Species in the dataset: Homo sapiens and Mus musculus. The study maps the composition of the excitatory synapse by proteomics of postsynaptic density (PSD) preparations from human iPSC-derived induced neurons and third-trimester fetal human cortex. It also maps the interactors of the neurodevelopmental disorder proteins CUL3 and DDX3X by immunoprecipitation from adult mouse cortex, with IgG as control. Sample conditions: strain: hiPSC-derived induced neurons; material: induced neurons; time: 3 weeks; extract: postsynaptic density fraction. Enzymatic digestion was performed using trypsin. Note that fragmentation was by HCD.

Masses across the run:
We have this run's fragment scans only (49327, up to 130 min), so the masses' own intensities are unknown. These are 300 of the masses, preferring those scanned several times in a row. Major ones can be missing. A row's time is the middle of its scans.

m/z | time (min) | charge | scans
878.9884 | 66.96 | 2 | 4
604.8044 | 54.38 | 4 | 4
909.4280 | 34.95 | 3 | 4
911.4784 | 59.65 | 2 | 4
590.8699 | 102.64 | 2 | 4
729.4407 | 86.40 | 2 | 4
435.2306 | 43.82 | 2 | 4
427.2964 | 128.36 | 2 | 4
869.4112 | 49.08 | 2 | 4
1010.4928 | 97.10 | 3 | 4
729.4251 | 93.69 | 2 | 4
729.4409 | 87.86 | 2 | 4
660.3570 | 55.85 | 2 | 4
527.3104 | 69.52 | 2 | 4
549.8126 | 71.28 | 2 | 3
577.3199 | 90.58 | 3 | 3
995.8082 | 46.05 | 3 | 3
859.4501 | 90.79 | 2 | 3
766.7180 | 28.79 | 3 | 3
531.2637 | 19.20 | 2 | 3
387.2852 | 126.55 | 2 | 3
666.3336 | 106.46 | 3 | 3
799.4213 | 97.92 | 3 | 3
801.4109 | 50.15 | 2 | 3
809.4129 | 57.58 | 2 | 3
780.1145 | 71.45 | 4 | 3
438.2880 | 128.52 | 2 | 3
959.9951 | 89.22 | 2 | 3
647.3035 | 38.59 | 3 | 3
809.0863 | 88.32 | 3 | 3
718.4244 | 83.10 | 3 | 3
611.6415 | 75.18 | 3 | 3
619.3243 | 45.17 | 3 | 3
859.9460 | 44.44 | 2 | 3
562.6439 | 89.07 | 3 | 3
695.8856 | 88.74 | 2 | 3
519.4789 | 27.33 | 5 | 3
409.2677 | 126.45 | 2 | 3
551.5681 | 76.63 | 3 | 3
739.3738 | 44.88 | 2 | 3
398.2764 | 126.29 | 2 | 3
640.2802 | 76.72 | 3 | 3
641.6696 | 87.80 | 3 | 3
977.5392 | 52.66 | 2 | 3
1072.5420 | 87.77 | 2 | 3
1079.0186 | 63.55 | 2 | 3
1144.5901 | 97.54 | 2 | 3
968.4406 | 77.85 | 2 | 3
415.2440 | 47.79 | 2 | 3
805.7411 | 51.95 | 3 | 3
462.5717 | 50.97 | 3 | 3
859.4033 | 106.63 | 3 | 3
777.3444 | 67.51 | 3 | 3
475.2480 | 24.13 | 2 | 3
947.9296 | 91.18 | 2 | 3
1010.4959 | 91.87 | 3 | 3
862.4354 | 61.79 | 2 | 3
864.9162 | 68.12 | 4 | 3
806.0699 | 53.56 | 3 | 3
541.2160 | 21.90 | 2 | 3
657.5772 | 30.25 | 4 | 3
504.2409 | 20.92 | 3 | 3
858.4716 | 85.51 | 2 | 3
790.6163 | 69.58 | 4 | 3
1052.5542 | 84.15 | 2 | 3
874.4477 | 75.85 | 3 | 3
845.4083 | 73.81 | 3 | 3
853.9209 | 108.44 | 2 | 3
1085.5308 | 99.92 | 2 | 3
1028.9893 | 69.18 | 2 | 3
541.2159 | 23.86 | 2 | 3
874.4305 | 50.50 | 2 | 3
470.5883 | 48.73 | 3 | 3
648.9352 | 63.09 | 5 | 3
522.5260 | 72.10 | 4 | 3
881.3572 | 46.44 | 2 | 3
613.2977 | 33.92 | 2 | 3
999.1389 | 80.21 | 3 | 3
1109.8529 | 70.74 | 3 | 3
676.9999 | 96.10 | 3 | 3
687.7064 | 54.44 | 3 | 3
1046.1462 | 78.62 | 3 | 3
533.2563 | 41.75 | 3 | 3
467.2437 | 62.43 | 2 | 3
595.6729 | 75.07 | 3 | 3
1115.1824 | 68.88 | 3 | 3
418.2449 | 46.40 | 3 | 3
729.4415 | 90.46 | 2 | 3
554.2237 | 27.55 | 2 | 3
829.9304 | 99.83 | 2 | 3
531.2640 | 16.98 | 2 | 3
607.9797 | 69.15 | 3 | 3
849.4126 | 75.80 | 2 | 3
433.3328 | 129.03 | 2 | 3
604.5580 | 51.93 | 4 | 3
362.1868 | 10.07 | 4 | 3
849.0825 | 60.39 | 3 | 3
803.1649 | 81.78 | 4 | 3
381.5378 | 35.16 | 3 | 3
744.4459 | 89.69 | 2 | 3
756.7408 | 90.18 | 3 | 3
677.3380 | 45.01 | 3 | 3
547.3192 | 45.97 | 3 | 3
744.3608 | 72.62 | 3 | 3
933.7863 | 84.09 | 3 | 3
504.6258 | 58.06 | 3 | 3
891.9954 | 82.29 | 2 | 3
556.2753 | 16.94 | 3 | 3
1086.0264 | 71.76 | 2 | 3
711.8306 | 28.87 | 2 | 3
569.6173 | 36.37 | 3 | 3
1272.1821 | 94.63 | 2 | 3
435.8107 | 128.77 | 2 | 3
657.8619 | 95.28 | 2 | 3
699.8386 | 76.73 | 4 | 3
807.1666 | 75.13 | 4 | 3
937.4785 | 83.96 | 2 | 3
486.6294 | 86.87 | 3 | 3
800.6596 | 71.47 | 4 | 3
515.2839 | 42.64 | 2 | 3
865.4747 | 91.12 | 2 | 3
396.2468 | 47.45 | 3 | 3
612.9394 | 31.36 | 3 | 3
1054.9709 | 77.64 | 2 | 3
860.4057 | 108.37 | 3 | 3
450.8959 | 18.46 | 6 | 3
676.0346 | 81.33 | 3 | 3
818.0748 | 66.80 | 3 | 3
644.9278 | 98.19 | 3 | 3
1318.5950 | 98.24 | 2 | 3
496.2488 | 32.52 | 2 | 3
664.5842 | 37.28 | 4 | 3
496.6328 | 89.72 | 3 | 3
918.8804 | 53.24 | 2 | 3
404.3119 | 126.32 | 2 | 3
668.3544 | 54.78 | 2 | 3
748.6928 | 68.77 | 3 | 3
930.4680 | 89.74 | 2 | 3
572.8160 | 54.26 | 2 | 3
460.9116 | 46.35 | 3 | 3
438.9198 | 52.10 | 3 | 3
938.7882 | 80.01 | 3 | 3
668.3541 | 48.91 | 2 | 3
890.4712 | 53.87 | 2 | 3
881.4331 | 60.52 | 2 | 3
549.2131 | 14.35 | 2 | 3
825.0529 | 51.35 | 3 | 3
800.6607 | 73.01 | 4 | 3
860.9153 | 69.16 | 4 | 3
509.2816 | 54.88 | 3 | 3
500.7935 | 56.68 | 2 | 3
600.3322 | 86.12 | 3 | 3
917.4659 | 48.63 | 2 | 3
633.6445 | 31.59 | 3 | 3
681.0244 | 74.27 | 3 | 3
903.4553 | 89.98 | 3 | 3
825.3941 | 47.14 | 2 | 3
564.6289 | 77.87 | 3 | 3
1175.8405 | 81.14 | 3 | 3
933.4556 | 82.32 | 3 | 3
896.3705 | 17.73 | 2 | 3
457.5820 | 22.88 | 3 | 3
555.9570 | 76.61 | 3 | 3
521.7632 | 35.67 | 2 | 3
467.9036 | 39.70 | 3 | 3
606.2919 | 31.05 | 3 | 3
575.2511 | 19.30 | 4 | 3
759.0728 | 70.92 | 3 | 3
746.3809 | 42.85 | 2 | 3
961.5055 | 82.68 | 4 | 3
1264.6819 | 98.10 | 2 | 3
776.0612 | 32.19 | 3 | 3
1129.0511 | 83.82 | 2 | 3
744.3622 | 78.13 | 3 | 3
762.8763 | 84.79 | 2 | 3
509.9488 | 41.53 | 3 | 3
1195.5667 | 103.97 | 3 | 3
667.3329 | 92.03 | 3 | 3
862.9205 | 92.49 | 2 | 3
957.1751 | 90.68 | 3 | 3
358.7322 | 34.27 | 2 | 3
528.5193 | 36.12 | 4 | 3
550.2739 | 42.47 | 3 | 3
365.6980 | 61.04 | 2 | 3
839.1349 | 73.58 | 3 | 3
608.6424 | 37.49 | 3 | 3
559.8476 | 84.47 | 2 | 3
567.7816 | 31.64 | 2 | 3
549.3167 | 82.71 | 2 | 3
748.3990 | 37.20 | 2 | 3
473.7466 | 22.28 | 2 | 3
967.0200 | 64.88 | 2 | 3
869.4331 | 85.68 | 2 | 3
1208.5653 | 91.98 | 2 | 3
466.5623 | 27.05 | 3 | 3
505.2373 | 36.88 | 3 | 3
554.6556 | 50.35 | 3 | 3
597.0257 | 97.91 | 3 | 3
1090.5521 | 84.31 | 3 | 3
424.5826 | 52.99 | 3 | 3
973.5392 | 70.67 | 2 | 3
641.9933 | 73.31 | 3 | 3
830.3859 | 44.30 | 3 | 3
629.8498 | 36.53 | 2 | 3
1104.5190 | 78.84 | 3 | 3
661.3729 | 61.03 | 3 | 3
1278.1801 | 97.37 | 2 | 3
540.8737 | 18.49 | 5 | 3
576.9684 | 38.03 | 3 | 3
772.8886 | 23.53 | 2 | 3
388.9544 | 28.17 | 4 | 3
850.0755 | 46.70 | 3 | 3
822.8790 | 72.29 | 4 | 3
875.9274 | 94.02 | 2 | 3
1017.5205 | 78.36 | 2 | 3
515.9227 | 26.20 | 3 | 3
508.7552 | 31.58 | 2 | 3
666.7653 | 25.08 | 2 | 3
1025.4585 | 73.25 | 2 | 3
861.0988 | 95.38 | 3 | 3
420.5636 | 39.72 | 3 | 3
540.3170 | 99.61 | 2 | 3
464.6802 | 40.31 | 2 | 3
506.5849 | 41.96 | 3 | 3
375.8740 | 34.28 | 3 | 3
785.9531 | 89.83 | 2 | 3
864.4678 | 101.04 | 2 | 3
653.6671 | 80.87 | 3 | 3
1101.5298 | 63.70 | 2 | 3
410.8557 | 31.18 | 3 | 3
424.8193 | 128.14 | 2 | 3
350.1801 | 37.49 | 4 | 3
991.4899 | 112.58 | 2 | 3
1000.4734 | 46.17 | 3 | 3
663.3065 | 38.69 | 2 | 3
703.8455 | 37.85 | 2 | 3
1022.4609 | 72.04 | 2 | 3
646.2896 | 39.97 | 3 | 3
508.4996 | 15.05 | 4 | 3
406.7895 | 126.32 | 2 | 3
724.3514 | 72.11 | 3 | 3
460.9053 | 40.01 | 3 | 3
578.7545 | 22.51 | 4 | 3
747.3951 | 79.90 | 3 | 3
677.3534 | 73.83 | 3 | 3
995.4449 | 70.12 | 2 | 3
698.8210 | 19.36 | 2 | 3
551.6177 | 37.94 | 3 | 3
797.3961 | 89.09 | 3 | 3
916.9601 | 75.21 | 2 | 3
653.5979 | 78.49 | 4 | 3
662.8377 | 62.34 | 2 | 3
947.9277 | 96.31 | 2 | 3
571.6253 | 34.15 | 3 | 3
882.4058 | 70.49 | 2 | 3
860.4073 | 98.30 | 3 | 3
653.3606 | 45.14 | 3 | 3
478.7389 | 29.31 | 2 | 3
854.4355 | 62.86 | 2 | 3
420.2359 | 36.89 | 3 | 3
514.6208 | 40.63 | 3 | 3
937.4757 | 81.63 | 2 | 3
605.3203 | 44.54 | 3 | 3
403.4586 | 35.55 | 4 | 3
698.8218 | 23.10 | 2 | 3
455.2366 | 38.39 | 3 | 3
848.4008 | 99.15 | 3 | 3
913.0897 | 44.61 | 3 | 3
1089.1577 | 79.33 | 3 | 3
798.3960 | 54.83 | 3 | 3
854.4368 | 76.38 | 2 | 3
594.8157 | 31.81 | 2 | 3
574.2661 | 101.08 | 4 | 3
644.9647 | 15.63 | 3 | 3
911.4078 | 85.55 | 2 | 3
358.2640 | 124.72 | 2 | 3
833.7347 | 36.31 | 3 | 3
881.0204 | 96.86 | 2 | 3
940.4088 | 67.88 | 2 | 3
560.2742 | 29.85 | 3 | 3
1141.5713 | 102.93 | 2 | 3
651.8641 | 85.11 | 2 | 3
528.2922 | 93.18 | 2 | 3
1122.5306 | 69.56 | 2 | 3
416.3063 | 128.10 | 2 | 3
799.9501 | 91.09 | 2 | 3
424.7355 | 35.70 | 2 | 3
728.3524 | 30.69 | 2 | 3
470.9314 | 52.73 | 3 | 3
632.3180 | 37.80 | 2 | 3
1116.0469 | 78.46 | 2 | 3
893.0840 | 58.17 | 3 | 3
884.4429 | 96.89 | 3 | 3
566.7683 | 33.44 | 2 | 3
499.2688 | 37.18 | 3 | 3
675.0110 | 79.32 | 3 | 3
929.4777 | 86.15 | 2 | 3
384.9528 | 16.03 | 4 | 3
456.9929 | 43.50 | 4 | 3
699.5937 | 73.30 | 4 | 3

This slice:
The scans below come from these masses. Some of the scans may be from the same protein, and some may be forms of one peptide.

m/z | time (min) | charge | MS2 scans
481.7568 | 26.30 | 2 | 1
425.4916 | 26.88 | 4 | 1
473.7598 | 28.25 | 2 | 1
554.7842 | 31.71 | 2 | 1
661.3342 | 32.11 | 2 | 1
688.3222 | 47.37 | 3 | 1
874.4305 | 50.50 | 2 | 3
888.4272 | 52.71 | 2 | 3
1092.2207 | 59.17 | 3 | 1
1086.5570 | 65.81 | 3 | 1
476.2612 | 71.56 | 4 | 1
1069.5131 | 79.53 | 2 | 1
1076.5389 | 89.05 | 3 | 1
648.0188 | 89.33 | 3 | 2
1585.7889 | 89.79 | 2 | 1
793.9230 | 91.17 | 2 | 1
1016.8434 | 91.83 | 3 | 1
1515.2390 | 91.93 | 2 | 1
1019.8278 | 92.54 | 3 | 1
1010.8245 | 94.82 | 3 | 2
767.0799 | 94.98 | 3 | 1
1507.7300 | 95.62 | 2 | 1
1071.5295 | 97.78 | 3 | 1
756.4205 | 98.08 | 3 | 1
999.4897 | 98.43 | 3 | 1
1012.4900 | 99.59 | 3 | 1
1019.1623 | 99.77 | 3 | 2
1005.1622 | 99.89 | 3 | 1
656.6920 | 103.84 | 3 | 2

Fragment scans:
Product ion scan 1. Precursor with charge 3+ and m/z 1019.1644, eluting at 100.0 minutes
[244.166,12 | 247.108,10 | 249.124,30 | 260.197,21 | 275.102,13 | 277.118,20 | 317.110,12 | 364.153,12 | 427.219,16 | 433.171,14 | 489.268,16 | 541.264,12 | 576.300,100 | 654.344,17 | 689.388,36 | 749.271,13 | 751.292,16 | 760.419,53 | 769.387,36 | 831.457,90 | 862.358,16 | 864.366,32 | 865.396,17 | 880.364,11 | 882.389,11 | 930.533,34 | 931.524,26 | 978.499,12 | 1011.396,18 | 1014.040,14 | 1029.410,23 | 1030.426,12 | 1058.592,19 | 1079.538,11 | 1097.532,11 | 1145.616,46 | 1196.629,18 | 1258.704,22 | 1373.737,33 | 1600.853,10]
Likeliest peptide: [+26.0157]-SYSSSSGSLM[+15.9949]PSLENLDLSQVAAISNDLK
Certainty: fair
Other contenders: n/a
From: Neurofilament light polypeptide (NEFL, P07196), if the peptide is right
What each peak is:
a2	249.12
y2	260.20
b2	277.12
internal SND	317.11
b3	364.15
internal PSLE	427.22
b4-H2O	433.17
y4	489.27
internal PSLEN	541.26
y5	576.30
internal PSLENL	654.34
y6	689.39
b8-H2O	751.29
y7	760.42
y8	831.46
b9-H2O	864.37
b9	882.39
y9	930.53
b10-H2O	1011.40
y19^2	1014.04
b10	1029.41
y10	1058.59
y11	1145.62
y12	1258.70
y13	1373.74
y15	1600.85

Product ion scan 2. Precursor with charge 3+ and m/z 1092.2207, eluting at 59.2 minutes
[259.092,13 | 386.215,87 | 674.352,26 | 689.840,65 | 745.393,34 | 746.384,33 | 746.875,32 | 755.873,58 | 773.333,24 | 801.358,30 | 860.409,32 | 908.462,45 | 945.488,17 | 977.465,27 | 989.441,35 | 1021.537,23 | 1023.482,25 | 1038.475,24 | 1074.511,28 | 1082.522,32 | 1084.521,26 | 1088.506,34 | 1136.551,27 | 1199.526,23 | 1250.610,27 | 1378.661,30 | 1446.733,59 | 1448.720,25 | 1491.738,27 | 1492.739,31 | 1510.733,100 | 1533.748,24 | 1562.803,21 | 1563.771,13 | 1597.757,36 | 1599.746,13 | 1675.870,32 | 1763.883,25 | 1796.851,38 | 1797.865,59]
Likeliest peptide: AITSAQGEHQINQIALSPSGTM[+15.9949]LYAASGNAVR picked at isotope +2
Certainty: good
Other contenders: n/a
From: Kinesin-like protein KIF21B (KIF21B, O75037)
What each peak is:
y7	674.35
b13^2	689.84
y8	745.39
b14^2	746.38
y15-H2O^2	746.88
y15^2	755.87
y9	908.46
y10	1021.54
b10	1023.48
b11	1136.55
b12	1250.61
b13	1378.66
y15-CH4SO	1446.73
b14	1491.74
y15-H2O	1492.74
y15	1510.73
b15	1562.80
y16	1597.76
b16	1675.87
y18-H2O	1763.88

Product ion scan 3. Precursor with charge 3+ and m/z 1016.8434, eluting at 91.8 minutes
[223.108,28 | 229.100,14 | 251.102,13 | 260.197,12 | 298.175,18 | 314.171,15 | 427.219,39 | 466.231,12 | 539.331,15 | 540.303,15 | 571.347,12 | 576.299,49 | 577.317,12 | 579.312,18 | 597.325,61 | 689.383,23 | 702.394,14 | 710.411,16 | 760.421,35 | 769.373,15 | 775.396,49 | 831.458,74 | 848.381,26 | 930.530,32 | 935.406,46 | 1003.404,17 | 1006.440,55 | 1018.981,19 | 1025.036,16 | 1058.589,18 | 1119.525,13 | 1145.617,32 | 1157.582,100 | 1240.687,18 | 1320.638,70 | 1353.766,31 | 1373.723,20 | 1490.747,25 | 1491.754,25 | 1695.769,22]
Likeliest peptide: VLELDNVKSEIIPMFSNLASDEQDSVR
Certainty: tentative
Other contenders: n/a
From: Serine/threonine-protein phosphatase 2A 65 kDa regulatory subunit A alpha isoform (PPP2R1A, P30153), if the peptide is right
What each peak is:
y7	848.38
y8	935.41
y9	1006.44
y10	1119.53
b11	1240.69
b12	1353.77
y15	1695.77

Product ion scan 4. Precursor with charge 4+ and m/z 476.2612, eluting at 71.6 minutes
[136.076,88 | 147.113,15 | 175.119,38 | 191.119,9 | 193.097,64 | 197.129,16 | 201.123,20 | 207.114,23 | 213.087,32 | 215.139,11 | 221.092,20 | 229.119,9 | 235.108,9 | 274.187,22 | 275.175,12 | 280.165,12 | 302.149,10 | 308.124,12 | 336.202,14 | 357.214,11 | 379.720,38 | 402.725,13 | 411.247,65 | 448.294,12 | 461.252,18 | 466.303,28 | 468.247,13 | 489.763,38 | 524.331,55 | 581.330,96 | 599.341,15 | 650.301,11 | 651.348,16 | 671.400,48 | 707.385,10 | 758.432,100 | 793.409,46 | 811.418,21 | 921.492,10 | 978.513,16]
Likeliest peptide: ELKIDPDLGYSFLHVR
Certainty: firm
Other contenders: n/a
From: Frizzled-3 (FZD3, Q9NPG1)
What each peak is:
Imm-Y	136.08
y1	175.12
internal GY-CO	193.10
internal ID-CO	201.12
internal SF-CO	207.11
internal DP	213.09
a2	215.14
internal GY	221.09
internal ID	229.12
internal SF	235.11
y2	274.19
internal GYS	308.12
y5^2	336.20
internal KID	357.21
y6^2	379.72
y3	411.25
y7^2	461.25
b4-H2O	466.30
y8^2	489.76
y4	524.33
b5-H2O	581.33
b5	599.34
y5	671.40
y6	758.43
b7-H2O	793.41
b7	811.42
y7	921.49
y8	978.51

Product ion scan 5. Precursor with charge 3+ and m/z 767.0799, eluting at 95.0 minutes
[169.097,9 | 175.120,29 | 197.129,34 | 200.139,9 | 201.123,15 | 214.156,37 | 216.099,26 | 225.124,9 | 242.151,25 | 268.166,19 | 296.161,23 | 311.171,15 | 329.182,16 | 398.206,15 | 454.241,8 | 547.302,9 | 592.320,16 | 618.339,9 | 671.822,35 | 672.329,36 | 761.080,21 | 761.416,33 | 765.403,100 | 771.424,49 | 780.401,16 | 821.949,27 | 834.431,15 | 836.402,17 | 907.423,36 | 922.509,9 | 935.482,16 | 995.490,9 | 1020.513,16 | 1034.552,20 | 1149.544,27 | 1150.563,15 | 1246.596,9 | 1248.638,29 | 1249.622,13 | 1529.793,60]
Likeliest peptide: QLSQSLLPAIVELAEDAKW[+31.9898]R
Certainty: good
Other contenders: n/a
From: Serine/threonine-protein phosphatase 2A 65 kDa regulatory subunit A alpha isoform (PPP2R1A, P30153) (or a close relative)
What each peak is:
internal PA	169.10
y1	175.12
internal AK	200.14
internal LS	201.12
a2	214.16
internal SQ	216.10
b2-NH3	225.12
b2	242.15
b3-H2O	311.17
b3	329.18
y4	592.32
prec-H2O^3	761.08
prec-NH3^3	761.42
y13^2	765.40
y14^2	821.95
y6	836.40
y7	907.42
y8	1020.51
y9	1149.54
y10	1248.64
y13	1529.79

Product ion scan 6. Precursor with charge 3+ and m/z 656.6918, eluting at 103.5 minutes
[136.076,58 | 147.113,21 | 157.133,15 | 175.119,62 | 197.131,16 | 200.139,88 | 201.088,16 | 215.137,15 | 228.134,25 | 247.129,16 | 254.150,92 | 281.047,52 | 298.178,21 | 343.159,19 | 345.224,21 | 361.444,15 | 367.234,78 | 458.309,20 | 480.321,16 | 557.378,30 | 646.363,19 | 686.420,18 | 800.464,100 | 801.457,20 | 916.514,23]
Likeliest peptide: [+26.0157]-LNIISNLDC[+57.0215]VNEVIGIR
Certainty: good
Other contenders: n/a
From: Serine/threonine-protein phosphatase 2A 65 kDa regulatory subunit A alpha isoform (PPP2R1A, P30153) (or a close relative)
What each peak is:
y1	175.12
internal NI-CO	200.14
internal NI	228.13
b2	254.15
internal NLD	343.16
y3	345.22
b3	367.23
y4	458.31
b4	480.32
y5	557.38
y6	686.42
y7	800.46

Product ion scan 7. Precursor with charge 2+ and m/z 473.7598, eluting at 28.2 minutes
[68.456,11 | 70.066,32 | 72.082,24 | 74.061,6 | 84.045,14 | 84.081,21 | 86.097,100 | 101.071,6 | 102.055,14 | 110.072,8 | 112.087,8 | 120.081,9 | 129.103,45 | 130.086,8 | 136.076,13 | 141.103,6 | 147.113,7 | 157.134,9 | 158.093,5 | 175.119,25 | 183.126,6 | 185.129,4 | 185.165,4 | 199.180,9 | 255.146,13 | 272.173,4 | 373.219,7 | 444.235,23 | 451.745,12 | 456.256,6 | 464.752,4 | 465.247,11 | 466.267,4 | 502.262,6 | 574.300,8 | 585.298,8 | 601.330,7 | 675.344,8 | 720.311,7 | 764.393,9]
Likeliest peptide: [+26.0157]-RYVETPR
Certainty: good
Other contenders: n/a
From: Neurofilament light polypeptide (NEFL, P07196)
What each peak is:
Imm-P	70.07
Imm-V	72.08
Imm-T	74.06
Imm-E-H2O	84.05
Imm-E	102.06
Imm-R-NH3	112.09
Imm-Y	136.08
y1-NH3	158.09
y1	175.12
b1	183.13
y2-NH3	255.15
y2	272.17
y3	373.22
prec-H2O^2	464.75
prec-NH3^2	465.25
y4	502.26
b4	574.30
y5	601.33
b5	675.34
y6	764.39

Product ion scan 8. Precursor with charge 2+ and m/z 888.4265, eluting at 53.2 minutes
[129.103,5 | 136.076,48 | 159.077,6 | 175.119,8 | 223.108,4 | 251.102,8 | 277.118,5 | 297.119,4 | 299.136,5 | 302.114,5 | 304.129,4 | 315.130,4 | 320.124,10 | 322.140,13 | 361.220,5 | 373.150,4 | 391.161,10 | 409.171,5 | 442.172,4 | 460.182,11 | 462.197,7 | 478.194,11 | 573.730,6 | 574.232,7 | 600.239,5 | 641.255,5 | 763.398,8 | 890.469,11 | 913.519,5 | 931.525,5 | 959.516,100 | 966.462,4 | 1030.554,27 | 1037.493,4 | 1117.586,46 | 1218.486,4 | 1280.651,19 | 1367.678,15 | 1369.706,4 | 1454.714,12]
Likeliest peptide: SAYSSYSAPVSSS[+27.9949]LSVR
Certainty: speculative
Other contenders: SAYSSYSAPVSS[+27.9949]SLSVR [speculative]; SAYSSYSAPVS[+27.9949]SSLSVR [speculative]
The doubt is over which residue is modified.
From: Neurofilament light polypeptide (NEFL, P07196)
What each peak is for the leading candidate:
Imm-Y	136.08
b2	159.08
y1	175.12
internal YS-CO	223.11
internal YS	251.10
b3-H2O	304.13
b3	322.14
y3	361.22
b4-H2O	391.16
b4	409.17
b5-H2O	478.19
b6-H2O	641.26
y7	763.40
y9	959.52
y10	1030.55
y11	1117.59
y12	1280.65
y13	1367.68
y14	1454.71

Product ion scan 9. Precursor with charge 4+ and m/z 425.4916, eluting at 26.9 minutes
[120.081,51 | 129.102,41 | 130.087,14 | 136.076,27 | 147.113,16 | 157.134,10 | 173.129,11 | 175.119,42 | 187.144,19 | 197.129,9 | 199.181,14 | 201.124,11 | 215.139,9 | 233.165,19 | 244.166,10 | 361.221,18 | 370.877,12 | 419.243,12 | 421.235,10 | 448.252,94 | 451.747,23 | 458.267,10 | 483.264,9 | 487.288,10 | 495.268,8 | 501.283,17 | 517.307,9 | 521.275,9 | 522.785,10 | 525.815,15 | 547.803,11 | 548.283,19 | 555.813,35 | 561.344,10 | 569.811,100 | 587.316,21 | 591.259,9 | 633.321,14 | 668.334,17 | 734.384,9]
Likeliest peptide: RYVETPRVHISSVR
Certainty: firm
Other contenders: n/a
From: Neurofilament light polypeptide (NEFL, P07196)
What each peak is:
Imm-Y	136.08
internal IS-CO	173.13
y1	175.12
internal IS	201.12
y3	361.22
b3	419.24
prec-NH3^4	421.24
y4	448.25
b7^2	451.75
b8^2	501.28
y9-NH3^2	517.31
y9^2	525.82
b4	548.28
y5	561.34
b9^2	569.81

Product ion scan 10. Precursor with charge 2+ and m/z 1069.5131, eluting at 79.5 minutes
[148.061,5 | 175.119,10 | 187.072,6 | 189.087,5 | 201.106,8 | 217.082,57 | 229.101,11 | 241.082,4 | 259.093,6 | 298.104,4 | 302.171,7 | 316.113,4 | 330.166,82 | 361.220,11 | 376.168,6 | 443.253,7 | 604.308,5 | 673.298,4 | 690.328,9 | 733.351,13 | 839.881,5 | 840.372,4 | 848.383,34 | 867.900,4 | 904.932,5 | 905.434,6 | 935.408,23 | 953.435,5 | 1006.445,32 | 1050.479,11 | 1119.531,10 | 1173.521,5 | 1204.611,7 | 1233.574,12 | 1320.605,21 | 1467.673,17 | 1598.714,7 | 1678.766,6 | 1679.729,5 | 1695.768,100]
Likeliest peptide: SEIIPMFSNLASDEQDSVR
Certainty: firm
Other contenders: n/a
From: Serine/threonine-protein phosphatase 2A 65 kDa regulatory subunit A alpha isoform (PPP2R1A, P30153)
What each peak is:
y1	175.12
a2	189.09
internal PM-CO	201.11
b2	217.08
internal PM	229.10
a3	302.17
b3	330.17
y3	361.22
internal PMF	376.17
b4	443.25
y5	604.31
internal PMFSNL	690.33
y6	733.35
y15-NH3^2	839.88
y7	848.38
y16^2	904.93
y16^2 iso1	905.43
y8	935.41
y9	1006.45
y10	1119.53
y11	1233.57
y12	1320.61
y13	1467.67
y14	1598.71
y15	1695.77

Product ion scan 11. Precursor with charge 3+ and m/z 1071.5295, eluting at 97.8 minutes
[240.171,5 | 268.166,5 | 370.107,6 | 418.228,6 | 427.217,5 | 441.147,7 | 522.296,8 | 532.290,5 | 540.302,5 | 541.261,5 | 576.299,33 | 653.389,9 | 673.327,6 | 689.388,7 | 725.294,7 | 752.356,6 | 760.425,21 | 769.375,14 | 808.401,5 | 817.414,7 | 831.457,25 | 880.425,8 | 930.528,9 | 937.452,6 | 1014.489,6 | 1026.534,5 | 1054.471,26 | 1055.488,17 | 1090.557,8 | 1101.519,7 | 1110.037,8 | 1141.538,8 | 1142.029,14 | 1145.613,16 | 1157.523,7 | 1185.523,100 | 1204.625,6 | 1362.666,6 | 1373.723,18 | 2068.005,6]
Likeliest peptide: [+43.0058]-RSYSSSSGSLMPSLENLDLSQVAAISNDLK
Certainty: speculative
Other contenders: n/a
From: Neurofilament light polypeptide (NEFL, P07196), if the peptide is right
What each peak is:
internal PSLE	427.22
internal PSLEN	541.26
y5	576.30
y6	689.39
y7	760.43
y8	831.46
y9	930.53
b10	1055.49
b21^2	1142.03
y11	1145.61
b26^2	1362.67
y13	1373.72
b19	2068.01

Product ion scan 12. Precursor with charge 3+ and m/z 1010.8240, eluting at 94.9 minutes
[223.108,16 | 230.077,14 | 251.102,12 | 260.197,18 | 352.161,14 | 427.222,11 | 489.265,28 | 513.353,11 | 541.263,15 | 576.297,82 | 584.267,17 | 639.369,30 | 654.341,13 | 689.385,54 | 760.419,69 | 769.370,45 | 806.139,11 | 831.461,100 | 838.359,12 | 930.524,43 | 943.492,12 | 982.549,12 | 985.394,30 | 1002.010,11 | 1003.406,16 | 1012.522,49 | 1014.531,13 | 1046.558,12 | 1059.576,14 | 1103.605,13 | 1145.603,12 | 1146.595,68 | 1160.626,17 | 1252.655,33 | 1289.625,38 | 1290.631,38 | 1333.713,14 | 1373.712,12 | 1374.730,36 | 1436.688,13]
Likeliest peptide: SYSSSSGSLM[+15.9949]PSLENLDLSQ[+0.9840]VAAISNDLK
Certainty: good
Other contenders: n/a
From: Neurofilament light polypeptide (NEFL, P07196)
What each peak is:
a2	223.11
internal ND	230.08
b2	251.10
y2	260.20
internal PSLE	427.22
y4	489.27
internal PSLEN	541.26
y5	576.30
y6	689.39
y7	760.42
y8	831.46
b9-H2O	838.36
y9	930.52
b10-H2O	985.39
b10	1003.41
y19^2	1014.53
y10	1059.58
y11	1146.60
y13	1374.73

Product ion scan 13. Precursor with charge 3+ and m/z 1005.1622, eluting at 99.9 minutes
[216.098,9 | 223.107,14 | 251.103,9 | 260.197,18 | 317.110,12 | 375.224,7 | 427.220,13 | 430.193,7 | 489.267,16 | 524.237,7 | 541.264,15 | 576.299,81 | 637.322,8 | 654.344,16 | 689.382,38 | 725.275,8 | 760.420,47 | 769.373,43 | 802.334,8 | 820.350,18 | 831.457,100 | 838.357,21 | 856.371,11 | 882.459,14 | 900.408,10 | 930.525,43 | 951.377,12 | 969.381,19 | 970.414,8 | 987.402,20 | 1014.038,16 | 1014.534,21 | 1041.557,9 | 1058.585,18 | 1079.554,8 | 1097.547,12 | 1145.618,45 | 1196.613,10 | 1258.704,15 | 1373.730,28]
Against scan 12, this peptide measures about 16.99 Da lighter. Shared peaks include scan 12's b2, y2, y4, y5, y6, y7, y8 and y9.
Likeliest peptide: SYSSSSGSLMPSLENLDLSQVAAISNDLK
Certainty: firm
Other contenders: n/a
From: Neurofilament light polypeptide (NEFL, P07196)
What each peak is:
internal SQ	216.10
a2	223.11
b2	251.10
y2	260.20
internal SND	317.11
y3	375.22
internal PSLE	427.22
internal ISND	430.19
y4	489.27
internal PSLEN	541.26
y5	576.30
internal PSLENL	654.34
y6	689.38
b8-H2O	725.28
y7	760.42
y8	831.46
b9-H2O	838.36
b9	856.37
y9	930.53
b10	987.40
y19^2	1014.04
y19^2 iso1	1014.53
y10-NH3	1041.56
y10	1058.59
y20^2	1079.55
y11	1145.62
y12	1258.70
y13	1373.73

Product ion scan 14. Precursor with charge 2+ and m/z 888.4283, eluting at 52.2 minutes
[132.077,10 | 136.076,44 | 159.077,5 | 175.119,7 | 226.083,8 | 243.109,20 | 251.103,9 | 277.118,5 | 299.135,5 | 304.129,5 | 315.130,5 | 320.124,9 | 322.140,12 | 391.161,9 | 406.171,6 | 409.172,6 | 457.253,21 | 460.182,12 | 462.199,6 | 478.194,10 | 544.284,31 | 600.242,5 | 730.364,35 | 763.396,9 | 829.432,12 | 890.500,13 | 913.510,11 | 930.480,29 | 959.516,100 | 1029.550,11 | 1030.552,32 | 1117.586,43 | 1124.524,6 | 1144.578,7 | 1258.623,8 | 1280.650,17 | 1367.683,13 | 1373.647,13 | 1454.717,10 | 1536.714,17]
Likeliest peptide: SAYSSYSAPVSSSLS[+27.9949]VR
Certainty: speculative
Other contenders: SAYSSYSAPVSSS[+27.9949]LSVR [speculative]; SAYSSYSAPVS[+27.9949]SSLSVR [speculative]; SAYSSYSAPVSS[+27.9949]SLSVR [speculative]
The doubt is over which residue is modified.
From: Neurofilament light polypeptide (NEFL, P07196)
What each peak is for the leading candidate:
Imm-Y	136.08
b2	159.08
y1	175.12
internal YS	251.10
b3-H2O	304.13
b3	322.14
b4-H2O	391.16
b4	409.17
b5-H2O	478.19
y7	763.40
y9	959.52
y10	1030.55
y11	1117.59
y12	1280.65
y13	1367.68
y14	1454.72

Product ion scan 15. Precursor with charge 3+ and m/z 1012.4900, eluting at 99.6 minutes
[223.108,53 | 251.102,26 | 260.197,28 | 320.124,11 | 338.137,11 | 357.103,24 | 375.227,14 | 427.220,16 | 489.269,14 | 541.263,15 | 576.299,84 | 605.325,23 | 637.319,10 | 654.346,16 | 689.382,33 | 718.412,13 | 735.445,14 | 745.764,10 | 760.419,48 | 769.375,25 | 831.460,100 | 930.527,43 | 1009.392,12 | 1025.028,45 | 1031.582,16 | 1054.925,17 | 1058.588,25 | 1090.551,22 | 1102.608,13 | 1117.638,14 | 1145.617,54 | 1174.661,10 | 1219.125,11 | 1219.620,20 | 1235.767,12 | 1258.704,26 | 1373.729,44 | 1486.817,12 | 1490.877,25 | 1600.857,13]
Against scan 13, the neutral mass is about 21.98 Da heavier. Shared peaks include that scan's y6, y7, y8, y9, y10, y11, y12 and y13. Shifted by that mass, divided by the ion's charge: scan 13's y19^2 to 1025.03, y20^2 to 1090.55.
Likeliest peptide: SYSSSSGSLMPSLENLDLSQVAAISNDLK and a sodium ion in place of a proton (+21.982 Da), position not fixed by the fragments
Certainty: good
Other contenders: n/a
From: Neurofilament light polypeptide (NEFL, P07196)
What each peak is:
a2	223.11
b2	251.10
y2	260.20
b3-H2O	320.12
b3	338.14
y3	375.23
y4	489.27
y5	576.30
y6	689.38
y7	760.42
y8	831.46
y9	930.53
y19^2	1025.03
y10	1058.59
y20^2	1090.55
y11	1145.62
y23^2	1219.13
y23^2 iso1	1219.62
y12	1258.70
y13	1373.73
y14	1486.82
y15	1600.86

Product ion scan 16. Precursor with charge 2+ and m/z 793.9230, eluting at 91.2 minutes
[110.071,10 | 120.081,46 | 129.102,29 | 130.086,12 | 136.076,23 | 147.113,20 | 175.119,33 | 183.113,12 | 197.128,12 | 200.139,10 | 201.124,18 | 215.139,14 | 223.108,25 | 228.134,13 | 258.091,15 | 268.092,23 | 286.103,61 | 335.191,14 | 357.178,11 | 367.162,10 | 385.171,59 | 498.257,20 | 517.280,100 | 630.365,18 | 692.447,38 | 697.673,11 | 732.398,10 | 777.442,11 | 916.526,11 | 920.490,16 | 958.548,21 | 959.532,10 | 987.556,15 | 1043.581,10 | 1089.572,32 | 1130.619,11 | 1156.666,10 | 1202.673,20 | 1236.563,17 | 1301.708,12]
Likeliest peptide: [+42.0106]-ENVIMSQILPC[+57.0215]IK
Certainty: good
Other contenders: n/a
From: Serine/threonine-protein phosphatase 2A 65 kDa regulatory subunit A alpha isoform (PPP2R1A, P30153)
What each peak is:
y1-H2O	129.10
y1-NH3	130.09
y1	147.11
internal PC[+57.0215]	258.09
b2-H2O	268.09
b2	286.10
a3	357.18
b3-H2O	367.16
b3	385.17
b4	498.26
y4	517.28
y5	630.37
y8	958.55
y9	1089.57
y10	1202.67

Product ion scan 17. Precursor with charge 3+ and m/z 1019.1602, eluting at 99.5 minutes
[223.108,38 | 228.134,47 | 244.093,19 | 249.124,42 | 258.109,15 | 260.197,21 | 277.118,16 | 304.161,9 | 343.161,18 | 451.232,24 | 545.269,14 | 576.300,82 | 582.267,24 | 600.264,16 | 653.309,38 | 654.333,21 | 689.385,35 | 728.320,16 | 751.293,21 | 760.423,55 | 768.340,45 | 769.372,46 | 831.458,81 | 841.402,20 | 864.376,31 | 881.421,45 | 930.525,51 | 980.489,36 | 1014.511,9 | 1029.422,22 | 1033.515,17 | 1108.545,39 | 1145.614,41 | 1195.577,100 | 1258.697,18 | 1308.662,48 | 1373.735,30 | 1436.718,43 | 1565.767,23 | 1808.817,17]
Likeliest peptide: none found

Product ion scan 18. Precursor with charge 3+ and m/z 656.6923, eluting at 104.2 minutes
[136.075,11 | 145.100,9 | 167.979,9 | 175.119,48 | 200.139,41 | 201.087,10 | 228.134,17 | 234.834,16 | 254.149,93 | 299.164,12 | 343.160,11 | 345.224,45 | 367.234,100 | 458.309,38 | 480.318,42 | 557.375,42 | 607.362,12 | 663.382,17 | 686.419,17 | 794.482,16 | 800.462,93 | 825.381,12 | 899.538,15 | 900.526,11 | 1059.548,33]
Same precursor as scan 6. Shared peaks include that scan's b3, b4, y1, y3, y4, y5, y6 and y7.
Likeliest peptide: [+26.0157]-LNIISNLDC[+57.0215]VNEVIGIR
Certainty: good
Other contenders: n/a
From: Serine/threonine-protein phosphatase 2A 65 kDa regulatory subunit A alpha isoform (PPP2R1A, P30153) (or a close relative)
What each peak is:
y1	175.12
internal NI-CO	200.14
internal NI	228.13
b2	254.15
internal NLD	343.16
y3	345.22
b3	367.23
y4	458.31
b4	480.32
y5	557.38
b6-H2O	663.38
y6	686.42
b7	794.48
y7	800.46
y8	899.54

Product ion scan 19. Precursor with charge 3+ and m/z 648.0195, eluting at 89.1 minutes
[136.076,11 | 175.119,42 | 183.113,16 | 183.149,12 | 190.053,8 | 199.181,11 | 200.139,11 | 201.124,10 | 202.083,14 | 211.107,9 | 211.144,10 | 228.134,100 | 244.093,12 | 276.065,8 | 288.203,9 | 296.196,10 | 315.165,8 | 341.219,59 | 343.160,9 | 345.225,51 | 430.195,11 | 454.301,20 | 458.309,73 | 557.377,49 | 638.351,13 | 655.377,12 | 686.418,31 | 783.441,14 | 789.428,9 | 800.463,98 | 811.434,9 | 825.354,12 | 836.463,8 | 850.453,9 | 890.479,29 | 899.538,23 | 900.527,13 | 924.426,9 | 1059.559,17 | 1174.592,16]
Compared with scan 6, this peptide measures about 26.02 Da lighter. The peaks in common include that scan's y1, y3, y4, y5, y6 and y7. Moved by the same mass: that scan's b2 to 228.13, b3 to 341.22, b4 to 454.30.
Likeliest peptide: LNIISNLDC[+57.0215]VNEVIGIR
Certainty: firm
Other contenders: n/a
From: Serine/threonine-protein phosphatase 2A 65 kDa regulatory subunit A alpha isoform (PPP2R1A, P30153) (or a close relative)
What each peak is:
y1	175.12
internal IS-H2O	183.11
a2	200.14
internal IS	201.12
internal SN	202.08
b2-NH3	211.11
b2	228.13
internal NE	244.09
internal DC[+57.0215]	276.07
y2	288.20
internal ISN	315.17
b3	341.22
internal NLD	343.16
y3	345.23
internal SNLD	430.20
b4	454.30
y4	458.31
y5	557.38
b6-NH3	638.35
b6	655.38
y6	686.42
y7-NH3	783.44
y7	800.46
y8	899.54
y9	1059.56
y10	1174.59

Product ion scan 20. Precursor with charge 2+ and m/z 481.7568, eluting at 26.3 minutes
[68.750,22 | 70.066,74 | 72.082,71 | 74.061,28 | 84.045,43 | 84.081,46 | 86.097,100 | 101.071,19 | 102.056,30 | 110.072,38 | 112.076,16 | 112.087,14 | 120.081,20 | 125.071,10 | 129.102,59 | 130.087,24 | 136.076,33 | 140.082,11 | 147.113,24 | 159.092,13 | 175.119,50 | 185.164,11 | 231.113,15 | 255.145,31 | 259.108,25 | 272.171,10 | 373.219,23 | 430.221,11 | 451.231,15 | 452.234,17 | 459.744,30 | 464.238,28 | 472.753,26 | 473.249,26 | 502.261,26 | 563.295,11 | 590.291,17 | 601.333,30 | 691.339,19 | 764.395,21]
Relative to scan 7, the neutral mass is about 15.99 Da heavier. Shared peaks include that scan's y1, y2, y3, y4, y5 and y6. Shifted by that mass: that scan's b4 to 590.29, b5 to 691.34.
Likeliest peptide: [+42.0106]-RYVETPR
Certainty: good
Other contenders: n/a
From: Neurofilament light polypeptide (NEFL, P07196)
What each peak is:
Imm-P	70.07
Imm-V	72.08
Imm-T	74.06
Imm-E-H2O	84.05
Imm-E	102.06
Imm-R-NH3	112.09
Imm-Y	136.08
y1	175.12
y2-NH3	255.15
y2	272.17
y3	373.22
prec-H2O^2	472.75
prec-NH3^2	473.25
y4	502.26
b4	590.29
y5	601.33
b5	691.34
y6	764.40

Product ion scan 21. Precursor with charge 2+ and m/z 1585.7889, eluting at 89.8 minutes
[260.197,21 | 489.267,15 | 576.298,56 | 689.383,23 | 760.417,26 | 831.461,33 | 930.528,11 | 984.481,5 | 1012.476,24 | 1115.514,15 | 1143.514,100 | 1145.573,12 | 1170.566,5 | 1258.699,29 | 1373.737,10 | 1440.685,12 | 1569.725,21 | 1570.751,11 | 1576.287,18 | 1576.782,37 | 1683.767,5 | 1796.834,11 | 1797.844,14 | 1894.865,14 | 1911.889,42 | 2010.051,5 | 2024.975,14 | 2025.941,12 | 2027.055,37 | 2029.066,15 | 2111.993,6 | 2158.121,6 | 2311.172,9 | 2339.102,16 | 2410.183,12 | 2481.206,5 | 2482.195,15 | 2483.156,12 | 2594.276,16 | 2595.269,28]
Likeliest peptide: RSYSSSSGSLMPSLENLDLSQVAAISNDLK picked at isotope +1
Certainty: firm
Other contenders: n/a
From: Neurofilament light polypeptide (NEFL, P07196)
What each peak is:
y2	260.20
y4	489.27
y5	576.30
y6	689.38
y7	760.42
y8	831.46
y9	930.53
a10	984.48
b10	1012.48
a11	1115.51
b11	1143.51
y12	1258.70
y13	1373.74
b14	1440.69
b15	1569.73
prec-H2O^2	1576.29
prec-NH3^2	1576.78
b16	1683.77
b17	1796.83
b17 iso1	1797.84
b18-NH3	1894.87
b18	1911.89
y19-NH3	2010.05
b19	2024.98
y19	2027.06
b20	2111.99
y20	2158.12
b22	2339.10
b23	2410.18
b24	2481.21
b24 iso1	2482.20
b25	2594.28
b25 iso1	2595.27

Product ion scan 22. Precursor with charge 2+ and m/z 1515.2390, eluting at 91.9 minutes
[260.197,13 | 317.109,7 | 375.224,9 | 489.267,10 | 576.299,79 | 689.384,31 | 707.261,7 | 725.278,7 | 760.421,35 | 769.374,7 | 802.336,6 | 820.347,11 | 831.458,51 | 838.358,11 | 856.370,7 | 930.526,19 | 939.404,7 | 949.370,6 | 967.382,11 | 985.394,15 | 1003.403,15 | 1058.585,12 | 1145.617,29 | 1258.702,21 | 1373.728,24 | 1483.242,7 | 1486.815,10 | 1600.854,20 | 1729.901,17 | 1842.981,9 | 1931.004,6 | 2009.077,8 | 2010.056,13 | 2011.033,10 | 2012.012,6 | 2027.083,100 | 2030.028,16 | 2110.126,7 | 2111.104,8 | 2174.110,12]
Against scan 12, this peptide measures about 0.99 Da lighter. Recurring here: scan 12's b10, y2, y4, y5, y6, y7, y8 and y9. Moved by the same mass: scan 12's y10 to 1058.59, y11 to 1145.62, y13 to 1373.73.
Likeliest peptide: SYSSSSGSLM[+15.9949]PSLENLDLSQVAAISNDLK
Certainty: firm
Other contenders: n/a
From: Neurofilament light polypeptide (NEFL, P07196)
What each peak is:
y2	260.20
internal SND	317.11
y3	375.22
y4	489.27
y5	576.30
y6	689.38
b8-H2O	725.28
y7	760.42
y8	831.46
b9-H2O	838.36
b9	856.37
y9	930.53
b10-CH4SO	939.40
b10-H2O	985.39
b10	1003.40
y10	1058.59
y11	1145.62
y12	1258.70
y13	1373.73
prec-CH4SO^2	1483.24
y14	1486.82
y15	1600.85
y16	1729.90
y17	1842.98
y19-NH3	2010.06
y19	2027.08
y20	2174.11

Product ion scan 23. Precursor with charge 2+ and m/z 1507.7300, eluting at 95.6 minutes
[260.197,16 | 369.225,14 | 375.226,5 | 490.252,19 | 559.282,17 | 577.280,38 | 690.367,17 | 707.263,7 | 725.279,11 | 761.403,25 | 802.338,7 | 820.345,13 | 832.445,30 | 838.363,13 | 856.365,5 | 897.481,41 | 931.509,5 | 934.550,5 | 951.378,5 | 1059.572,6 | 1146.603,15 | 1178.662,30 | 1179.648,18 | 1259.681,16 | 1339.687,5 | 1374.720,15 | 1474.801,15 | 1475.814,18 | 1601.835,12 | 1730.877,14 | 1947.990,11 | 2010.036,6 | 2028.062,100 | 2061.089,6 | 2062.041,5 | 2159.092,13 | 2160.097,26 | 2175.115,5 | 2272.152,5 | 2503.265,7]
Against scan 13, the neutral mass is about 0.98 Da heavier. Shared peaks include scan 13's b9, y2 and y3. Moved by the same mass: that scan's y4 to 490.25, y5 to 577.28, y6 to 690.37, y7 to 761.40, y8 to 832.45.
Likeliest peptide: SYSSSSGSLMPSLENLDLSQVAAISN[+0.9840]DLK
Certainty: firm
Other contenders: n/a
From: Neurofilament light polypeptide (NEFL, P07196)
What each peak is:
y2	260.20
y3	375.23
y4	490.25
y5-H2O	559.28
y5	577.28
y6	690.37
b8-H2O	725.28
y7	761.40
y8	832.45
b9-H2O	838.36
b9	856.37
y9	931.51
y10	1059.57
y11	1146.60
y12	1259.68
y13	1374.72
y15	1601.84
y16	1730.88
y19-H2O	2010.04
y19	2028.06
y20	2159.09
y20 iso1	2160.10
y21	2272.15
y24	2503.27

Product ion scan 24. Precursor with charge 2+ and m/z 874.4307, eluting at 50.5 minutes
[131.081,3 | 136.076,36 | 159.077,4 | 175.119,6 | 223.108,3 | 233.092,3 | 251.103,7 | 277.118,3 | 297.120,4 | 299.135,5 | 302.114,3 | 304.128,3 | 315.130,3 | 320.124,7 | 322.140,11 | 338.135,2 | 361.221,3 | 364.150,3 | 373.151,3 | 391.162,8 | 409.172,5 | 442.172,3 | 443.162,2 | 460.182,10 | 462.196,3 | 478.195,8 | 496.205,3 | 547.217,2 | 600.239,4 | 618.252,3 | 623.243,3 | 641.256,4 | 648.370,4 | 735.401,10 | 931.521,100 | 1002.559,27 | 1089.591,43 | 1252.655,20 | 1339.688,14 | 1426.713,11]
Likeliest peptide: SAYSSYSAPVSSSLSVR
Certainty: firm
Other contenders: n/a
From: Neurofilament light polypeptide (NEFL, P07196)
What each peak is:
a2	131.08
Imm-Y	136.08
b2	159.08
y1	175.12
internal YS-CO	223.11
internal YS-H2O	233.09
internal YS	251.10
b3-H2O	304.13
internal YSS-H2O	320.12
b3	322.14
internal YSS	338.14
y3	361.22
b4-H2O	391.16
b4	409.17
b5-H2O	478.20
b5	496.21
b6-H2O	641.26
y6	648.37
y7	735.40
y9	931.52
y10	1002.56
y11	1089.59
y12	1252.66
y13	1339.69
y14	1426.71

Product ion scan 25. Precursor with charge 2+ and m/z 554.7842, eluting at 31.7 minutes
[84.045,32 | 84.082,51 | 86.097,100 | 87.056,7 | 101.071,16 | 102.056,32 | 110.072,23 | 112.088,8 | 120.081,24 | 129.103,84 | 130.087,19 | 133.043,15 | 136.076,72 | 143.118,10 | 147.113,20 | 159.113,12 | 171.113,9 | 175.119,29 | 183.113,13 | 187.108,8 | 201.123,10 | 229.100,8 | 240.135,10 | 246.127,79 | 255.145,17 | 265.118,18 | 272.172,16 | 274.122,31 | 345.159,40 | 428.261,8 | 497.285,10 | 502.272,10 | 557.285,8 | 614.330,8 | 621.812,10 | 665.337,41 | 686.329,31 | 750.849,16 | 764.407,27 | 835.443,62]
Likeliest peptide: C[+57.0215]LARSMGVSK
Certainty: tentative
Other contenders: n/a
From: Reproductive homeobox 2G (Rhox2g, L7MUB9, Mus musculus), if the peptide is right
What each peak is:
Imm-K-NH3	84.08
Imm-L/I	86.10
Imm-R-NH3	112.09
y1-H2O	129.10
y1-NH3	130.09
a1	133.04
y1	147.11
a2	246.13
b2	274.12
b3	345.16
internal LARS	428.26
y7	764.41
y8	835.44

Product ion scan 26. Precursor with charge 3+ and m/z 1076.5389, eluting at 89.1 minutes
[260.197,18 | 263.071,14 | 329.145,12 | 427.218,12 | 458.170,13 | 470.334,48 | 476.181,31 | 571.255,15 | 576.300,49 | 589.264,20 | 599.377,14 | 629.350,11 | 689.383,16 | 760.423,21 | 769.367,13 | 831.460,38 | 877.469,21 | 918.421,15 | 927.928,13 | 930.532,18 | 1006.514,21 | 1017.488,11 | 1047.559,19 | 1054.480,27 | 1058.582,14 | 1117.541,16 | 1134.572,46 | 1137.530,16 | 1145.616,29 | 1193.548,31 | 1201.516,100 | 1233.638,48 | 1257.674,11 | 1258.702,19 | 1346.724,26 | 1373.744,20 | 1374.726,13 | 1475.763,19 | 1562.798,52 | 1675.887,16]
Likeliest peptide: none found

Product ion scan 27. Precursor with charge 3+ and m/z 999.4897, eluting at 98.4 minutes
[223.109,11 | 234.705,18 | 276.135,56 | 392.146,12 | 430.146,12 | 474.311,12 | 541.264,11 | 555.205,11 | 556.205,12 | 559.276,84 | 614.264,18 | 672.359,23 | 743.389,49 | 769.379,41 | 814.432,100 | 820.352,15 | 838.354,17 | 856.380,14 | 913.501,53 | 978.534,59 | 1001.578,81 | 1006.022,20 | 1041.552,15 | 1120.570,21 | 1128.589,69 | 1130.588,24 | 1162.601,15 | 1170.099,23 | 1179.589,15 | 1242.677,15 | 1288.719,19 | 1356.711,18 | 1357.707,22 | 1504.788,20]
Likeliest peptide: SYSSSSGSLMPSLENLDLSQVAAISN[-17.0265]DLK
Certainty: speculative
Other contenders: n/a
From: Neurofilament light polypeptide (NEFL, P07196), if the peptide is right
What each peak is:
a2	223.11
y5-H2O	541.26
y5	559.28
y6	672.36
y7	743.39
y8	814.43
b9-H2O	838.35
b9	856.38
y9	913.50
y10	1041.55
y11	1128.59
y22-NH3^2	1162.60
y13	1356.71
y13 iso1	1357.71

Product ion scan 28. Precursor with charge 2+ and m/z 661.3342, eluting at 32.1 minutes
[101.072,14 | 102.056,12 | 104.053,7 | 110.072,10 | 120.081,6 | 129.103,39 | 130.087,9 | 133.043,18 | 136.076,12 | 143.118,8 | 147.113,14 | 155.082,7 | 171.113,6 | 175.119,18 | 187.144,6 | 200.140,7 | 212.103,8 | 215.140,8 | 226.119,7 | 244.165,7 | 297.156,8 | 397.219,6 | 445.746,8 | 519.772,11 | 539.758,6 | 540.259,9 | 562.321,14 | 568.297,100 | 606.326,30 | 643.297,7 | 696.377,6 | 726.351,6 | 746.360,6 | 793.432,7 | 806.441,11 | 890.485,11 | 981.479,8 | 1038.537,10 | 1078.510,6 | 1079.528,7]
Likeliest peptide: VAC[+57.0215]NASIPAQYK
Certainty: good
Other contenders: n/a
From: Frizzled-3 (FZD3, Q9NPG1)
What each peak is:
Imm-Q	101.07
y1-H2O	129.10
y1-NH3	130.09
Imm-C(cam)	133.04
Imm-Y	136.08
a2	143.12
y1	147.11
b2	171.11
y5	606.33
y7	806.44

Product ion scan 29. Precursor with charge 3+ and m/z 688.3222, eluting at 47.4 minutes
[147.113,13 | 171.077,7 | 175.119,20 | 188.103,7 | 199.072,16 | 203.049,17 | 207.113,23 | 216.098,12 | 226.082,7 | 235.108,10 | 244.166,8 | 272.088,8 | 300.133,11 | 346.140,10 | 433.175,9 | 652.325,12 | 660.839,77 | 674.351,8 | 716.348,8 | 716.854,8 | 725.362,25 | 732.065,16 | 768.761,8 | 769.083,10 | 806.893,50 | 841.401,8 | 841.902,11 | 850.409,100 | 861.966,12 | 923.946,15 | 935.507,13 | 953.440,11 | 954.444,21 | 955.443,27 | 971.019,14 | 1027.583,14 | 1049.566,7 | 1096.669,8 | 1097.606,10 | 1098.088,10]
Likeliest peptide: [+42.0106]-SSFSYEPYYSTSYKRR
Certainty: good
Other contenders: n/a
From: Neurofilament light polypeptide (NEFL, P07196)
What each peak is:
y1	175.12
b2-H2O	199.07
internal SF-CO	207.11
internal SF	235.11
b3-H2O	346.14
b4-H2O	433.18
y10-NH3^2	652.33
y10^2	660.84
y11-NH3^2	716.85
y11^2	725.36
y12^2	806.89
y13-H2O^2	841.40
y13-NH3^2	841.90
y13^2	850.41
y14^2	923.95

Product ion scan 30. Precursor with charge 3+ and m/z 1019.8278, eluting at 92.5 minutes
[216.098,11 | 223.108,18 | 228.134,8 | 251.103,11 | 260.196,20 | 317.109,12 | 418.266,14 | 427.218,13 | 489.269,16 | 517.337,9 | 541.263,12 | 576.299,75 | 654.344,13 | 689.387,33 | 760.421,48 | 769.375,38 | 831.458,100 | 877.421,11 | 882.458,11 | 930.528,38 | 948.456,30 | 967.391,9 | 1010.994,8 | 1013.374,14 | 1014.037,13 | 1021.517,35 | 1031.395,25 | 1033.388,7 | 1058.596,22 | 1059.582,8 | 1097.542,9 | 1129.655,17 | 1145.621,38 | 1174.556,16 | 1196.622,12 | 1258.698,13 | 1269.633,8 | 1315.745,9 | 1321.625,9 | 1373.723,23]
Likeliest peptide: SYSS[+27.9949]SSGSLM[+15.9949]PSLENLDLSQVAAISNDLK
Certainty: speculative
Other contenders: SYS[+27.9949]SSSGSLM[+15.9949]PSLENLDLSQVAAISNDLK [speculative]; SYSSSSGS[+27.9949]LM[+15.9949]PSLENLDLSQVAAISNDLK [speculative]; SYSSS[+27.9949]SGSLM[+15.9949]PSLENLDLSQVAAISNDLK [speculative]
The doubt is over which residue is modified.
From: Neurofilament light polypeptide (NEFL, P07196), if the peptide is right
What each peak is for the leading candidate:
internal SQ	216.10
a2	223.11
internal NL	228.13
b2	251.10
y2	260.20
internal SND	317.11
internal PSLE	427.22
y4	489.27
internal PSLEN	541.26
y5	576.30
internal PSLENL	654.34
y6	689.39
y7	760.42
y8	831.46
y9	930.53
b10-H2O	1013.37
y19^2	1014.04
b10	1031.40
y10	1058.60
y11	1145.62
y12	1258.70
y13	1373.72

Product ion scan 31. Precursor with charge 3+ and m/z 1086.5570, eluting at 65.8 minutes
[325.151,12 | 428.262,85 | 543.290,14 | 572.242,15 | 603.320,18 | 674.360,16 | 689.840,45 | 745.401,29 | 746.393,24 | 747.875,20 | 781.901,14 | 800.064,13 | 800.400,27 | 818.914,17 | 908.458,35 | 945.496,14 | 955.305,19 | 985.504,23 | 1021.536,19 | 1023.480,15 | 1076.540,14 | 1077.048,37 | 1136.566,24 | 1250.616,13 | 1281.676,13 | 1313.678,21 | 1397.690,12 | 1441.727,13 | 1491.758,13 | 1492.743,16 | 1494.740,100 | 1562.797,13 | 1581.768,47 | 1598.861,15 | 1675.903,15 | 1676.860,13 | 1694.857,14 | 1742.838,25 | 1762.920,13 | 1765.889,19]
Likeliest peptide: AITSAQGEHQINQIALSPSGTMLYAASGNAVR picked at isotope +1
Certainty: good
Other contenders: n/a
From: Kinesin-like protein KIF21B (KIF21B, O75037)
What each peak is:
y6	603.32
y7	674.36
b13^2	689.84
y8	745.40
b14^2	746.39
y15^2	747.88
b15^2	781.90
y9	908.46
y10	1021.54
b10	1023.48
b11	1136.57
b12	1250.62
y14	1397.69
b14	1491.76
y15	1494.74
b15	1562.80
y16	1581.77
b16	1675.90
y17-H2O	1676.86
y17	1694.86
b17	1762.92
y18	1765.89

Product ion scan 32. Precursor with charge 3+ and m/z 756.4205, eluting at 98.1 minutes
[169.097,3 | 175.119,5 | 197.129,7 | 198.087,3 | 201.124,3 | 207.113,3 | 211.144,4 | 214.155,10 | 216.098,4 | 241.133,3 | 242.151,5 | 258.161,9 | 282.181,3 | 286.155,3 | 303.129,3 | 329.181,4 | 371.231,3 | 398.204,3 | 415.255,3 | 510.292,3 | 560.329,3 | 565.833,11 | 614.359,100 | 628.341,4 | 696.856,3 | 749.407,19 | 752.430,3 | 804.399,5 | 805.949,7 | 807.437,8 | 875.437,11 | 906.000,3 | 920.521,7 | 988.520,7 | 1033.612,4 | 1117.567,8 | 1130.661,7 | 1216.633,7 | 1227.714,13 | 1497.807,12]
Relative to scan 5, this peptide measures about 31.98 Da lighter. Recurring here: scan 5's b2, b3 and y1. Moved by the same mass: scan 5's y4 to 560.33, y7 to 875.44, y8 to 988.52, y9 to 1117.57, y10 to 1216.63.
Likeliest peptide: QLSQSLLPAIVELAEDAKWR
Certainty: firm
Other contenders: n/a
From: Serine/threonine-protein phosphatase 2A 65 kDa regulatory subunit A alpha isoform (PPP2R1A, P30153) (or a close relative)
What each peak is:
y1	175.12
a2	214.16
b2	242.15
internal LPA	282.18
internal SQS	303.13
b3	329.18
internal PAIVE	510.29
y4	560.33
y13^2	749.41
b7-H2O	752.43
y6	804.40
y14^2	805.95
y7	875.44
y16^2	906.00
b9-H2O	920.52
y8	988.52
b10-H2O	1033.61
y9	1117.57
y10	1216.63
y13	1497.81

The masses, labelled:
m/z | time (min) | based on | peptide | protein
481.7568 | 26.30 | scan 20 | [+42.0106]-RYVETPR | NEFL
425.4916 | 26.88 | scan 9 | RYVETPRVHISSVR | NEFL
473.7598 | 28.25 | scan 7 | [+26.0157]-RYVETPR | NEFL
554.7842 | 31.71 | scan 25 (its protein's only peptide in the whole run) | C[+57.0215]LARSMGVSK (only a guess) | Rhox2g, if the peptide is right (rests on one peptide)
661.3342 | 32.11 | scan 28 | VAC[+57.0215]NASIPAQYK | FZD3
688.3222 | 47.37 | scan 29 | [+42.0106]-SSFSYEPYYSTSYKRR | NEFL
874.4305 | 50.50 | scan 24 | SAYSSYSAPVSSSLSVR | NEFL
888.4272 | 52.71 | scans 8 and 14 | SAYSSYSAPVSSS[+27.9949]LSVR (site uncertain) | NEFL
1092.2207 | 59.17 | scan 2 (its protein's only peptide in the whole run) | AITSAQGEHQINQIALSPSGTM[+15.9949]LYAASGNAVR picked at isotope +2 | KIF21B (rests on one peptide)
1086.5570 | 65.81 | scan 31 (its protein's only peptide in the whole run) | AITSAQGEHQINQIALSPSGTMLYAASGNAVR picked at isotope +1 | KIF21B (rests on one peptide)
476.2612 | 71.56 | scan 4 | ELKIDPDLGYSFLHVR | FZD3
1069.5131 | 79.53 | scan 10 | SEIIPMFSNLASDEQDSVR | PPP2R1A
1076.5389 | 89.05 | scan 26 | unlabelled | -
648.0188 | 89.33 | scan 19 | LNIISNLDC[+57.0215]VNEVIGIR | PPP2R1A (or a close relative)
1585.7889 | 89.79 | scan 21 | RSYSSSSGSLMPSLENLDLSQVAAISNDLK picked at isotope +1 | NEFL
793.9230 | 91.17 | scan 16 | [+42.0106]-ENVIMSQILPC[+57.0215]IK | PPP2R1A
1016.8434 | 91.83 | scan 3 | VLELDNVKSEIIPMFSNLASDEQDSVR (uncertain) | PPP2R1A, if the peptide is right
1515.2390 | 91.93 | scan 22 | SYSSSSGSLM[+15.9949]PSLENLDLSQVAAISNDLK | NEFL
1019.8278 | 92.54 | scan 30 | SYSS[+27.9949]SSGSLM[+15.9949]PSLENLDLSQVAAISNDLK (only a guess) | NEFL, if the peptide is right
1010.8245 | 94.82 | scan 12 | SYSSSSGSLM[+15.9949]PSLENLDLSQ[+0.9840]VAAISNDLK | NEFL
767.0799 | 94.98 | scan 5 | QLSQSLLPAIVELAEDAKW[+31.9898]R | PPP2R1A (or a close relative)
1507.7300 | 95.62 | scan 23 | SYSSSSGSLMPSLENLDLSQVAAISN[+0.9840]DLK | NEFL
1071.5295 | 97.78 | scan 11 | [+43.0058]-RSYSSSSGSLMPSLENLDLSQVAAISNDLK (only a guess) | NEFL, if the peptide is right
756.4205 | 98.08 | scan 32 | QLSQSLLPAIVELAEDAKWR | PPP2R1A (or a close relative)
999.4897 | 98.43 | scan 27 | SYSSSSGSLMPSLENLDLSQVAAISN[-17.0265]DLK (only a guess) | NEFL, if the peptide is right
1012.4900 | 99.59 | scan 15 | SYSSSSGSLMPSLENLDLSQVAAISNDLK with a sodium ion in place of a proton (+21.982 Da); the site is not settled | NEFL
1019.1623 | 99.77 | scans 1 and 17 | [+26.0157]-SYSSSSGSLM[+15.9949]PSLENLDLSQVAAISNDLK (uncertain) | NEFL, if the peptide is right
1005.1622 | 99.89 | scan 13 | SYSSSSGSLMPSLENLDLSQVAAISNDLK | NEFL
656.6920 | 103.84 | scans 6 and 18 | [+26.0157]-LNIISNLDC[+57.0215]VNEVIGIR | PPP2R1A (or a close relative)

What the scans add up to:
- Scans 4 and 28: 2 peptides of Frizzled-3 (FZD3, Q9NPG1). These scans cover residues 168-183 and 262-273 of its 666 residues.
- Scans 5, 6, 10, 16, 18, 19 and 32: 4 peptides of Serine/threonine-protein phosphatase 2A 65 kDa regulatory subunit A alpha isoform (PPP2R1A, P30153). These scans cover residues 203-221, 319-331 and 382-418 of its 589 residues. 2 of the peptides could also come from a close relative. Scan 3 may belong here too.
- Scans 7, 8, 9, 12, 13, 14, 15, 20, 21, 22, 23, 24 and 29: 6 peptides of Neurofilament light polypeptide (NEFL, P07196). These scans cover residues 2-30 and 38-84 of its 543 residues. Scans 1, 11, 27 and 30 may belong here too.